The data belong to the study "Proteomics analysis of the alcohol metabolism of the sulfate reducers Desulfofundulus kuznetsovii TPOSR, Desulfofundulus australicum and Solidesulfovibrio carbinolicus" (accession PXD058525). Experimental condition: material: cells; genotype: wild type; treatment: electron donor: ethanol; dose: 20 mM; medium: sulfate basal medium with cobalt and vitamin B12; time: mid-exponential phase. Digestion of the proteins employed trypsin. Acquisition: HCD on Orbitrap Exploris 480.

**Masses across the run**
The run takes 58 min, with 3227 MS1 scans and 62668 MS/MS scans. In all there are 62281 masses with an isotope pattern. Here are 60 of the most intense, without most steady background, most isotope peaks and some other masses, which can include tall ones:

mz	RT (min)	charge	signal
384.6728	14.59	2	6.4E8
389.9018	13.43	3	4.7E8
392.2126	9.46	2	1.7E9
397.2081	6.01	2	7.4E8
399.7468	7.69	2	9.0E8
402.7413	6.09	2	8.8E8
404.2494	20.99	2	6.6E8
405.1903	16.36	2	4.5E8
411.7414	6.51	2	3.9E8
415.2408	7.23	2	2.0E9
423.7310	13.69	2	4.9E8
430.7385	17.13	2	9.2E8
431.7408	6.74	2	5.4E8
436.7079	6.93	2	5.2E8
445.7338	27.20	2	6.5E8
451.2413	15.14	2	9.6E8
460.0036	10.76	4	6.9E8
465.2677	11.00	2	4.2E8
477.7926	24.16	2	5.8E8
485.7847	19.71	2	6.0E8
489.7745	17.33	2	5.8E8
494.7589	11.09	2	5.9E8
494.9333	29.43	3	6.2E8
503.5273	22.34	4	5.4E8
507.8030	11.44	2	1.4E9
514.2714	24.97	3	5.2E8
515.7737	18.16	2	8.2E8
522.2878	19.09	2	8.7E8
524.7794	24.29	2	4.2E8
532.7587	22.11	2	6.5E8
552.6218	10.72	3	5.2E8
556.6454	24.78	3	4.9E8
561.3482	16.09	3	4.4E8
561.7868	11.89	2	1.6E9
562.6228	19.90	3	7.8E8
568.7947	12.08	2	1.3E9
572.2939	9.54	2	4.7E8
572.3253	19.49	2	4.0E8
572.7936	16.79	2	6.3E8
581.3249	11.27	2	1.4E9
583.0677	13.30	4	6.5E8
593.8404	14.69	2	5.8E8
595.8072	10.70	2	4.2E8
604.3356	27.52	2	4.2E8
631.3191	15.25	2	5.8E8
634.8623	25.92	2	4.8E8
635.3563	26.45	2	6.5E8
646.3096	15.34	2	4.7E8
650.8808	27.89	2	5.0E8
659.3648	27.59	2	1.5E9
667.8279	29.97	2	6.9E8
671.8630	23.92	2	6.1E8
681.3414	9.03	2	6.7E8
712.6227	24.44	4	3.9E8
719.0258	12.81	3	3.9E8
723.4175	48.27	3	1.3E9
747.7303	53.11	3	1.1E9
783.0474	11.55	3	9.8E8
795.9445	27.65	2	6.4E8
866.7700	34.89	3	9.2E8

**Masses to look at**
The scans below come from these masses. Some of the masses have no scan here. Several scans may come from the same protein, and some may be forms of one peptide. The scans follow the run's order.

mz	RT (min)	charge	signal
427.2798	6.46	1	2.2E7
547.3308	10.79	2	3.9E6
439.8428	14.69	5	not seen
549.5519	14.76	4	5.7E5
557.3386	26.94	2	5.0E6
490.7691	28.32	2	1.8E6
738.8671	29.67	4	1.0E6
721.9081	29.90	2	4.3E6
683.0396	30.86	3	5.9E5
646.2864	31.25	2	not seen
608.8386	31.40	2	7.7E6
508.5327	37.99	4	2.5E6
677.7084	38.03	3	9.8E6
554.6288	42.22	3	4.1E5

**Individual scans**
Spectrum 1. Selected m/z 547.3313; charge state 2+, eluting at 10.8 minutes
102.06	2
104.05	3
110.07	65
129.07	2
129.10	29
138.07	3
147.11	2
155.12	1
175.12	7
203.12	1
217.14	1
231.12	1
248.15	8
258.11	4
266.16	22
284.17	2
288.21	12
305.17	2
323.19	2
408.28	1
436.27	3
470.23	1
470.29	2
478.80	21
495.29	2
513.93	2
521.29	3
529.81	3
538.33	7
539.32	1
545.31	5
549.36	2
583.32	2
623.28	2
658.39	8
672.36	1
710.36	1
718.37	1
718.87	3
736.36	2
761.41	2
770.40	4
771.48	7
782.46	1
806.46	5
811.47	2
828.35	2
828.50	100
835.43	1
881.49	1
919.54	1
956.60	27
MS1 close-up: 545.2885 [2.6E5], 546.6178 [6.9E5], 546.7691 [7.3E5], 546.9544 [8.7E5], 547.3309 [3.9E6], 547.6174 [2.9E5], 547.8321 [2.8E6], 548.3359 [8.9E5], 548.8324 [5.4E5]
Suggested sequence: HKGLIQEIR
Reliability: 99%
Other contenders: none
Source protein: Fructose-1,6-bisphosphatase (glpX, A0A4P6HK95, Solidesulfovibrio carbinolicus)
Assigned peaks: 102.06 imm. E; 110.07 imm. H; 175.12 y1+; 248.15 b2-H2O+; 258.11 internal QE; 266.16 b2+; 288.21 y2+; 305.17 b3-H2O+; 323.19 b3+; 408.28 a4+; 436.27 b4+; 470.29 y8-NH3++; 478.80 y8++; 538.33 prec-H2O++; 545.31 y4+; 549.36 b5+; 658.39 y5+; 771.48 y6+; 806.46 b7+; 811.47 y7-NH3+; 828.50 y7+; 919.54 b8+; 956.60 y8+

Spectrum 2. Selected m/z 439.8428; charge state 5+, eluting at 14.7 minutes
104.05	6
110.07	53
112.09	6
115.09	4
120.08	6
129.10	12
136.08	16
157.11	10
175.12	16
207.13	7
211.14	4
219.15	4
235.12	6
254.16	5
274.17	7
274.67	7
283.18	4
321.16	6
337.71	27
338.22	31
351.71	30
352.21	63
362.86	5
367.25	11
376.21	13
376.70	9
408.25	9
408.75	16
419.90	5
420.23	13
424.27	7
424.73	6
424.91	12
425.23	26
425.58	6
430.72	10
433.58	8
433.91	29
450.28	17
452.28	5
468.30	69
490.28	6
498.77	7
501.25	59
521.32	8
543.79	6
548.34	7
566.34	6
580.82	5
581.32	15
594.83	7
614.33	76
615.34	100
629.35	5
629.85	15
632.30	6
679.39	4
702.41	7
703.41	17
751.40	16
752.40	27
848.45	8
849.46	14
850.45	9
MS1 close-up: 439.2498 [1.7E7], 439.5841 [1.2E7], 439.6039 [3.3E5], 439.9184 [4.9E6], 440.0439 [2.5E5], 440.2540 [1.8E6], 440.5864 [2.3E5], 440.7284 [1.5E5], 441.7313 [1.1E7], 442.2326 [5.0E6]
Suggested sequence: KGVSAVHYPGLPTHPGHELAK
Reliability: 60%
Other contenders: another sequence or form, probability 40%
Source protein: Cystathionine beta-lyase (C3Y92_16230, A0A4P6HPS0, Solidesulfovibrio carbinolicus), if the peptide is right
Assigned peaks: 110.07 imm. H; 129.10 y1-H2O+; 136.08 imm. Y; 362.86 y10+++; 376.21 y7++; 498.77 b10++; 543.79 y10++; 594.83 b12-H2O++; 679.39 b7+; 751.40 y7+
Another precursor seems to contribute: RPLTPHLYYR (3+), giving 175.12 y1+; 254.16 b2+; 367.25 b3+; 468.30 b4+; 501.25 y3+; 614.33 y4+; 702.41 b6+; 848.45 y6+

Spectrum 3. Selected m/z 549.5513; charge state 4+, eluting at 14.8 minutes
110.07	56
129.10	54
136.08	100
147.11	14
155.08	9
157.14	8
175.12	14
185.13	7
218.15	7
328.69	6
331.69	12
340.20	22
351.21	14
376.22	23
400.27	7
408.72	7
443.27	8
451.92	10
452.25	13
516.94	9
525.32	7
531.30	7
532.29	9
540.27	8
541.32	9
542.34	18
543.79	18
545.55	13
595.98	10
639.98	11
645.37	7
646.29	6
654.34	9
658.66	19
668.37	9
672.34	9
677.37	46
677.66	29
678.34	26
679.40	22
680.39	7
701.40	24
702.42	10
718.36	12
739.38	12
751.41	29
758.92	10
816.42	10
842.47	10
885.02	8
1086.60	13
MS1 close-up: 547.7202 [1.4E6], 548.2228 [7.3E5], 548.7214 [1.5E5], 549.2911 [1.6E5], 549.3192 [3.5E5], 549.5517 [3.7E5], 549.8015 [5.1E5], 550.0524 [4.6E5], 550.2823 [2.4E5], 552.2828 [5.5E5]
Suggested sequence: KGVSAVHYPGLPTHPGHELAK
Reliability: 90%
Other contenders: none
Source protein: Cystathionine beta-lyase (C3Y92_16230, A0A4P6HPS0, Solidesulfovibrio carbinolicus)
Assigned peaks: 110.07 imm. H; 129.10 y1-H2O+; 136.08 imm. Y; 147.11 y1+; 155.08 internal PG; 157.14 internal LA-CO; 185.13 internal LA; 218.15 y2+; 331.69 b7-NH3++; 340.20 b7++; 376.22 y7++; 443.27 b5+; 451.92 y13+++; 452.25 y13+++ iso1; 525.32 b6-NH3+; 542.34 b6+; 543.79 y10++; 645.37 b13-H2O++; 668.37 y13-H2O++; 677.37 y13++; 679.40 b7+; 751.41 y7+; 758.92 y14++; 842.47 b8+; 1086.60 y10+

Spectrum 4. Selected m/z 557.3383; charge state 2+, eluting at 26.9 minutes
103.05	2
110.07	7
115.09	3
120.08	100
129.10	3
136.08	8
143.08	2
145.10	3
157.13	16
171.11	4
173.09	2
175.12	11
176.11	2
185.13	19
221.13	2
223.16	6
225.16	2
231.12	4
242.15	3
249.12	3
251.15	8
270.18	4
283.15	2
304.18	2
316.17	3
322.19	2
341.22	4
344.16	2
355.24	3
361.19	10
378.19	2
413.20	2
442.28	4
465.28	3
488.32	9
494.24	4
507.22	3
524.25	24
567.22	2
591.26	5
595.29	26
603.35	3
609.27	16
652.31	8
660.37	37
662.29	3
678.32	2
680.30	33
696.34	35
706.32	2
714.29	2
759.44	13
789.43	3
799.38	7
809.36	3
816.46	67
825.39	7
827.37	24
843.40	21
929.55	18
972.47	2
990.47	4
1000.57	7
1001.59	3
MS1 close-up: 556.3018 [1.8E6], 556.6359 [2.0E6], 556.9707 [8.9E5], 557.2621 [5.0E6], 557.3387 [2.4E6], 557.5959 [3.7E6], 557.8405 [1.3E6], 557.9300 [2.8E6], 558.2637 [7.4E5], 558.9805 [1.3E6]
Suggested sequence: LAIGVGDTLVR
Reliability: 99%
Other contenders: none
Source protein: Cystathionine beta-lyase (C3Y92_16230, A0A4P6HPS0, Solidesulfovibrio carbinolicus)
Assigned peaks: 157.13 a2+; 175.12 y1+; 185.13 b2+; 242.15 internal AIG; 270.18 internal IGV; 341.22 internal AIGV; 355.24 b4+; 465.28 y9++; 488.32 y4+; 603.35 y5+; 660.37 y6+; 759.44 y7+; 816.46 y8+; 929.55 y9+
Another precursor seems to contribute: HLAGDDAFFTAYGER (3+), giving 251.15 b2+; 322.19 b3+; 361.19 y3+; 494.24 b5+; 524.25 y4+; 595.29 y5+; 609.27 b6+; 680.30 b7+; 696.34 y6+; 827.37 b8+; 843.40 y7+

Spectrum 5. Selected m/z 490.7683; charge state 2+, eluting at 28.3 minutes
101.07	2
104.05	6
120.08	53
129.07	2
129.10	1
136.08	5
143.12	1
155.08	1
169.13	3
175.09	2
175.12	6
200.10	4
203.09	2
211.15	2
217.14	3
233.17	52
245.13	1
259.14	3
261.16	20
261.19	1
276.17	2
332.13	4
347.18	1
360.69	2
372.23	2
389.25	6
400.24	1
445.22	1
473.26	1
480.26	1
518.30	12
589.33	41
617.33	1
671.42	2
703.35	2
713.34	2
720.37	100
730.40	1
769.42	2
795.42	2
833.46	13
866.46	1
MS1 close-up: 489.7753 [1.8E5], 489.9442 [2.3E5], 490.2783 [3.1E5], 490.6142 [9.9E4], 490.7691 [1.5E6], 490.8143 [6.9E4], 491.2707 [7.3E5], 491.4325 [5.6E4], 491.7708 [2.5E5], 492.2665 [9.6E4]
Suggested sequence: FLMAELTR
Reliability: 99%
Other contenders: none
Source protein: Cystathionine beta-lyase (C3Y92_16230, A0A4P6HPS0, Solidesulfovibrio carbinolicus)
Assigned peaks: 104.05 imm. M; 120.08 imm. F; 175.09 internal MA-CO; 175.12 y1+; 203.09 internal MA; 217.14 internal LM-CO; 233.17 a2+; 245.13 internal LM; 259.14 y2-NH3+; 261.16 b2+; 276.17 y2+; 332.13 internal MAE; 360.69 y6++; 372.23 y3-NH3+; 389.25 y3+; 445.22 internal LMAE; 518.30 y4+; 589.33 y5+; 703.35 y6-NH3+; 720.37 y6+; 833.46 y7+

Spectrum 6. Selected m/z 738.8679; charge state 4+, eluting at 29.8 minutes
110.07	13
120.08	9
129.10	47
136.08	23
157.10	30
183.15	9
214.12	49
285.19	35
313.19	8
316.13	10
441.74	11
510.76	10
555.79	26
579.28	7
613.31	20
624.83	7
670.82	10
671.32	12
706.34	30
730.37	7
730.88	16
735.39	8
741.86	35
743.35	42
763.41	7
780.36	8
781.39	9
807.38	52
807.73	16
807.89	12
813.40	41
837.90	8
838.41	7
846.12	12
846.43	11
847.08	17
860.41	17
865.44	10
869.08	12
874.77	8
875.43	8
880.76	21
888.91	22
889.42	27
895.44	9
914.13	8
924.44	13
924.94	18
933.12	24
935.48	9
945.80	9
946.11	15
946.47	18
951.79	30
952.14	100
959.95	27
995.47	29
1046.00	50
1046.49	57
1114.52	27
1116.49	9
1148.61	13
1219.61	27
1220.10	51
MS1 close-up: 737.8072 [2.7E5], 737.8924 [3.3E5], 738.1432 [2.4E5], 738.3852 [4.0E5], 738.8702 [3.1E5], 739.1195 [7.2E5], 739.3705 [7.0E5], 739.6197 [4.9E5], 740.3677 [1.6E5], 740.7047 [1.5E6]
Suggested sequence: VGGVTTPIHTAAAYMAADDVEGAYRYPR
Reliability: 99%
Other contenders: none
Source protein: Cystathionine beta-lyase (C3Y92_16230, A0A4P6HPS0, Solidesulfovibrio carbinolicus)
Assigned peaks: 110.07 imm. H; 129.10 a2+; 136.08 imm. Y; 157.10 b2+; 214.12 b3+; 285.19 a4+; 313.19 b4+; 441.74 y7++; 555.79 y9++; 613.31 y10++; 670.82 y11++; 671.32 y11++ iso1; 706.34 y12++; 741.86 y13++; 743.35 y20+++; 807.38 y14++; 813.40 y22+++; 847.08 y23+++; 865.44 y7-NH3+; 880.76 y24+++; 888.91 y15++; 889.42 y15++ iso1; 924.44 y16++; 924.94 y16++ iso1; 951.79 y27+++; 959.95 y17++; 995.47 y18++; 1046.00 y19++; 1114.52 y20++

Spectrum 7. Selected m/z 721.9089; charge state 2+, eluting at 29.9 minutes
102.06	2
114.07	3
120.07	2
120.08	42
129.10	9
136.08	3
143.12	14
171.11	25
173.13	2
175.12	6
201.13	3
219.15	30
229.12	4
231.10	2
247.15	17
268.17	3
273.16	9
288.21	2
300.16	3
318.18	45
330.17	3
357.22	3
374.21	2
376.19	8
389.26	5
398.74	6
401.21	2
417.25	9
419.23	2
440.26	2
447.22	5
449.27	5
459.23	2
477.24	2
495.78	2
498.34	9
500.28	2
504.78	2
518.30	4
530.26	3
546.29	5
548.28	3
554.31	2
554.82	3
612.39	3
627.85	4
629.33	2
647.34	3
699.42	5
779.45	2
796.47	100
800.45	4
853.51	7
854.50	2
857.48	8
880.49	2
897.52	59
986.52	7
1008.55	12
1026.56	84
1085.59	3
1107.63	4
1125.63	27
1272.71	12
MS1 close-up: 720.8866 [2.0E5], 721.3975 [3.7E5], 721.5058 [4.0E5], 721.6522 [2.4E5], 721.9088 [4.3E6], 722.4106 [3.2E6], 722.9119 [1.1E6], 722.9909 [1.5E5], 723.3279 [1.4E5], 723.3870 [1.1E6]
Suggested sequence: AVFVETPSNPLLR
Reliability: 99%
Other contenders: none
Source protein: Cystathionine beta-lyase (C3Y92_16230, A0A4P6HPS0, Solidesulfovibrio carbinolicus)
Assigned peaks: 102.06 imm. E; 120.08 imm. F; 143.12 a2+; 171.11 b2+; 175.12 y1+; 201.13 internal VE-CO; 219.15 internal VF-CO; 229.12 internal VE; 231.10 internal ET; 247.15 internal VF; 288.21 y2+; 318.18 b3+; 330.17 internal VET; 376.19 internal FVE; 389.26 a4+; 398.74 y7++; 417.25 b4+; 440.26 y8-H2O++; 449.27 y8++; 477.24 internal FVET; 498.34 y4+; 504.78 y9-H2O++; 518.30 a5+; 546.29 b5+; 554.31 y10-H2O++; 554.82 y10-H2O++ iso1; 612.39 y5+; 627.85 y11-H2O++; 629.33 b6-H2O+; 647.34 b6+; 699.42 y6+; 779.45 y7-NH3+; 796.47 y7+; 880.49 y8-NH3+; 897.52 y8+; 1008.55 y9-H2O+; 1026.56 y9+; 1107.63 y10-H2O+; 1125.63 y10+; 1272.71 y11+
Another precursor seems to contribute: ATLAVEGPMAVVAGR (2+), giving 357.22 b4+; 800.45 y8+; 857.48 y9+; 986.52 y10+; 1085.59 y11+

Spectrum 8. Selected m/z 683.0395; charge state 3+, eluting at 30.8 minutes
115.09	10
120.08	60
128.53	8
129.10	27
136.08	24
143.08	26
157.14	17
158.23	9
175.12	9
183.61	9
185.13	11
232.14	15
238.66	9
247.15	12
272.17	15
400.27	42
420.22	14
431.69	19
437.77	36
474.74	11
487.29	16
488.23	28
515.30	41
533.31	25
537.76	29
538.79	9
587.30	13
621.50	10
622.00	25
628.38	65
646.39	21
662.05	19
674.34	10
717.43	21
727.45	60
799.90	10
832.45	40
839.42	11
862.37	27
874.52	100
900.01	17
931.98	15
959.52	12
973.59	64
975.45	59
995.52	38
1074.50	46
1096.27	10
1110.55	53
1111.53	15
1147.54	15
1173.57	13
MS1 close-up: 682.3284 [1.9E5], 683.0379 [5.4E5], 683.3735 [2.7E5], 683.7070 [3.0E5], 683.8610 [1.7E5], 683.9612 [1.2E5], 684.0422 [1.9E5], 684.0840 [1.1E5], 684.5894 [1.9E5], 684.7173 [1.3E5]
Suggested sequence: ALGKDM(ox)DDLVVFVLDKPR
Reliability: 99%
Other contenders: none
Source protein: Fructose-1,6-bisphosphatase (glpX, A0A4P6HK95, Solidesulfovibrio carbinolicus)
Assigned peaks: 120.08 imm. F; 157.14 a2+; 175.12 y1+; 185.13 b2+; 247.15 internal VF; 272.17 y2+; 400.27 y3+; 431.69 b8++; 437.77 y7++; 487.29 y8++; 488.23 b9++; 515.30 y4+; 537.76 b10++; 587.30 b11++; 628.38 y5+; 727.45 y6+; 839.42 y14++; 862.37 b8+; 874.52 y7+; 931.98 y16++; 973.59 y8+; 975.45 b9+; 1074.50 b10+; 1173.57 b11+
Another precursor seems to contribute: AALDYDALLTSGR (2+), giving 143.08 b2+; 232.14 y2+; 420.22 y4+; 533.31 y5+; 646.39 y6+; 717.43 y7+; 832.45 y8+; 995.52 y9+; 1110.55 y10+

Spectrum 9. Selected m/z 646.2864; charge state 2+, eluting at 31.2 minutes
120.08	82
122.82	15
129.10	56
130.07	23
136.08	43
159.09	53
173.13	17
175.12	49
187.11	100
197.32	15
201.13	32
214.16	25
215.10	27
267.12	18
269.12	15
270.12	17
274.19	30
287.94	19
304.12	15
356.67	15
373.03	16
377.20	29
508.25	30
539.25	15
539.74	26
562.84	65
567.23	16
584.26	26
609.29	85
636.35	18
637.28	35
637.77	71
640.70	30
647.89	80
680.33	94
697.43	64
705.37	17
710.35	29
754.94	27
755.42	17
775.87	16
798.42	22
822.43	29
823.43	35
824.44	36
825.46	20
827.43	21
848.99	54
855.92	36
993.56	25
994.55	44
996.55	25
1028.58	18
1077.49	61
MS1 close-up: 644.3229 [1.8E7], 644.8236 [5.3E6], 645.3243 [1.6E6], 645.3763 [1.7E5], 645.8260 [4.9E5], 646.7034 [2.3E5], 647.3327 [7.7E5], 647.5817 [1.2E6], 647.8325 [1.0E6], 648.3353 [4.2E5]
Suggested sequence: unknown

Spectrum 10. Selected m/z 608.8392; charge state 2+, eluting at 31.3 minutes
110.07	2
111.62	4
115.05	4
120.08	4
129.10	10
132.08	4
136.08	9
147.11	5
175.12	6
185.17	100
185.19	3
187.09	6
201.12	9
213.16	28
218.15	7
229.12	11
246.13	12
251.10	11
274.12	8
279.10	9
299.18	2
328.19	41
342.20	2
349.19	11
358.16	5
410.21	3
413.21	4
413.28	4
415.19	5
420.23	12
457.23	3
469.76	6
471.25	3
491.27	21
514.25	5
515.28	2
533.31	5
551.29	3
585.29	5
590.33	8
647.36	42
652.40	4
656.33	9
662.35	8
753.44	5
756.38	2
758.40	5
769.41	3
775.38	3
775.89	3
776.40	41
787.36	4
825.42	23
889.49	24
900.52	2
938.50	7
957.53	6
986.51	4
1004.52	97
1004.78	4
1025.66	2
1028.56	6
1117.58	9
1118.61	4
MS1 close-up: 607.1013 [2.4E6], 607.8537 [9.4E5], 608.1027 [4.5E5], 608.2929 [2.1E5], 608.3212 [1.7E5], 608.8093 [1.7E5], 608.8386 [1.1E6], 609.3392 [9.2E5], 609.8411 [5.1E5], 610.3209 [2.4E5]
Suggested sequence: VIDLEGVAAMAK
Reliability: 99%
Other contenders: none
Source protein: Cystathionine beta-lyase (C3Y92_16230, A0A4P6HPS0, Solidesulfovibrio carbinolicus)
Assigned peaks: 129.10 y1-H2O+; 147.11 y1+; 185.17 a2+; 201.12 y2-NH3+; 213.16 b2+; 218.15 y2+; 229.12 internal ID; 274.12 internal AAM; 299.18 internal GVAA; 328.19 b3+; 349.19 y3+; 358.16 internal DLE; 415.19 internal DLEG; 420.23 y4+; 491.27 y5+; 590.33 y6+; 647.36 y7+; 758.40 y8-H2O+; 776.40 y8+; 889.49 y9+; 986.51 y10-H2O+; 1004.52 y10+

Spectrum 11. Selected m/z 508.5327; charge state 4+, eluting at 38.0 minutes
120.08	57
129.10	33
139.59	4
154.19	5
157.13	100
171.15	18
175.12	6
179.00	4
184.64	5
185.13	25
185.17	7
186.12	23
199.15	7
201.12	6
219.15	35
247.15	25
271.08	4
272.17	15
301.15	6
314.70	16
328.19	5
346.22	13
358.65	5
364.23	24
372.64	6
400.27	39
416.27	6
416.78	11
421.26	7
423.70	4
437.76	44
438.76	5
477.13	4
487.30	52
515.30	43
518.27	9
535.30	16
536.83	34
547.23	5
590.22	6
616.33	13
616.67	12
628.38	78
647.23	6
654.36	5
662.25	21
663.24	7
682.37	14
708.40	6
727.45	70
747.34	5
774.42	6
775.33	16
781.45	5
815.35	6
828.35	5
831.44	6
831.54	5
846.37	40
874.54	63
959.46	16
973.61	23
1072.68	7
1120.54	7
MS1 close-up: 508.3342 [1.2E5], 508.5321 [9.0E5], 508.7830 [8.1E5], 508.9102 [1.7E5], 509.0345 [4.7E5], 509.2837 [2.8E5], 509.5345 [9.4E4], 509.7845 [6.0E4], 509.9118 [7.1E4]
Against scan 8, this peptide measures about 15.99 Da lighter. Shared peaks include scan 8's y1+, y2+, y3+, y4+, y5+, y6+, y7++ and y8++. Moved by the same mass: that scan's b8+ to 846.37, b9+ to 959.46.
Suggested sequence: ALGKDMDDLVVFVLDKPR
Reliability: 99%
Other contenders: none
Source protein: Fructose-1,6-bisphosphatase (glpX, A0A4P6HK95, Solidesulfovibrio carbinolicus)
Assigned peaks: 120.08 imm. F; 157.13 a2+; 171.15 internal VV-CO; 175.12 y1+; 185.13 b2+; 186.12 internal GK; 199.15 internal VV; 219.15 internal VF-CO; 247.15 internal VF; 272.17 y2+; 301.15 internal GKD; 314.70 y5++; 328.19 internal DLV; 346.22 internal VVF; 364.23 y6++; 400.27 y3+; 437.76 y7++; 487.30 y8++; 515.30 y4+; 536.83 y9++; 616.33 y16+++; 628.38 y5+; 708.40 y12++; 727.45 y6+; 828.35 b8-H2O+; 831.44 y14++; 846.37 b8+; 959.46 b9+

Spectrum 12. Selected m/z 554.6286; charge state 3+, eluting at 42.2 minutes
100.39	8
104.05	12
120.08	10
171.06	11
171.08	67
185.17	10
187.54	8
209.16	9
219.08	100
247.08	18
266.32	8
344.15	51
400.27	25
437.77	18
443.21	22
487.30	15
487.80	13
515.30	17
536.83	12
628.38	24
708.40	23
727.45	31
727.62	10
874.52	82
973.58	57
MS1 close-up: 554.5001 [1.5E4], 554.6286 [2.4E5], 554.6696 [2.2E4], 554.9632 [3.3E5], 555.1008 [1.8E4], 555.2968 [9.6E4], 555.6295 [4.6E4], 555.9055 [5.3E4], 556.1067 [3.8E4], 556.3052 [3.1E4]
Compared with scan 11, the neutral mass is about 369.24 Da lighter. Recurring here: scan 11's y3+, y4+, y5+, y6+, y7++, y8++, y9++ and y12++.
Suggested sequence: DMDDLVVFVLDKPR
Reliability: 99%
Other contenders: none
Source protein: Fructose-1,6-bisphosphatase (glpX, A0A4P6HK95, Solidesulfovibrio carbinolicus)
Assigned peaks: 104.05 imm. M; 120.08 imm. F; 219.08 a2+; 247.08 b2+; 344.15 internal DDL; 400.27 y3+; 437.77 y7++; 443.21 internal DDLV; 487.30 y8++; 515.30 y4+; 536.83 y9++; 628.38 y5+; 708.40 y12++; 727.45 y6+; 874.52 y7+; 973.58 y8+

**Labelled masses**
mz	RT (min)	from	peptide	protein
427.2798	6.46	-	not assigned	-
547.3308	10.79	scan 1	HKGLIQEIR	glpX
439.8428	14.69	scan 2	KGVSAVHYPGLPTHPGHELAK (uncertain)	Cystathionine beta-lyase (A0A4P6HPS0), if the peptide is right
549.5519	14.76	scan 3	KGVSAVHYPGLPTHPGHELAK	Cystathionine beta-lyase (A0A4P6HPS0)
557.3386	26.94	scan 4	LAIGVGDTLVR	Cystathionine beta-lyase (A0A4P6HPS0)
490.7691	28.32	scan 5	FLMAELTR	Cystathionine beta-lyase (A0A4P6HPS0)
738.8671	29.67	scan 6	VGGVTTPIHTAAAYMAADDVEGAYRYPR	Cystathionine beta-lyase (A0A4P6HPS0)
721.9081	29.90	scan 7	AVFVETPSNPLLR	Cystathionine beta-lyase (A0A4P6HPS0)
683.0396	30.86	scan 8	ALGKDM(ox)DDLVVFVLDKPR	glpX
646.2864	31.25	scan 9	not assigned	-
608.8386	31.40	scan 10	VIDLEGVAAMAK	Cystathionine beta-lyase (A0A4P6HPS0)
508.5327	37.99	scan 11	ALGKDMDDLVVFVLDKPR	glpX
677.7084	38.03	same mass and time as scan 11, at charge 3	ALGKDMDDLVVFVLDKPR	glpX
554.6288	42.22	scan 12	DMDDLVVFVLDKPR	glpX

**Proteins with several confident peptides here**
- Scans 1, 8, 11 and 12: 3 peptides of Fructose-1,6-bisphosphatase (glpX, A0A4P6HK95, Solidesulfovibrio carbinolicus). These scans cover residues 153-179 of its 327 residues.
- Scans 3, 4, 5, 6, 7 and 10: 6 peptides of Cystathionine beta-lyase (C3Y92_16230, A0A4P6HPS0, Solidesulfovibrio carbinolicus). These scans cover residues 23-50, 110-117, 143-167, 272-292 and 353-363 of its 388 residues. Scan 2 may belong here too.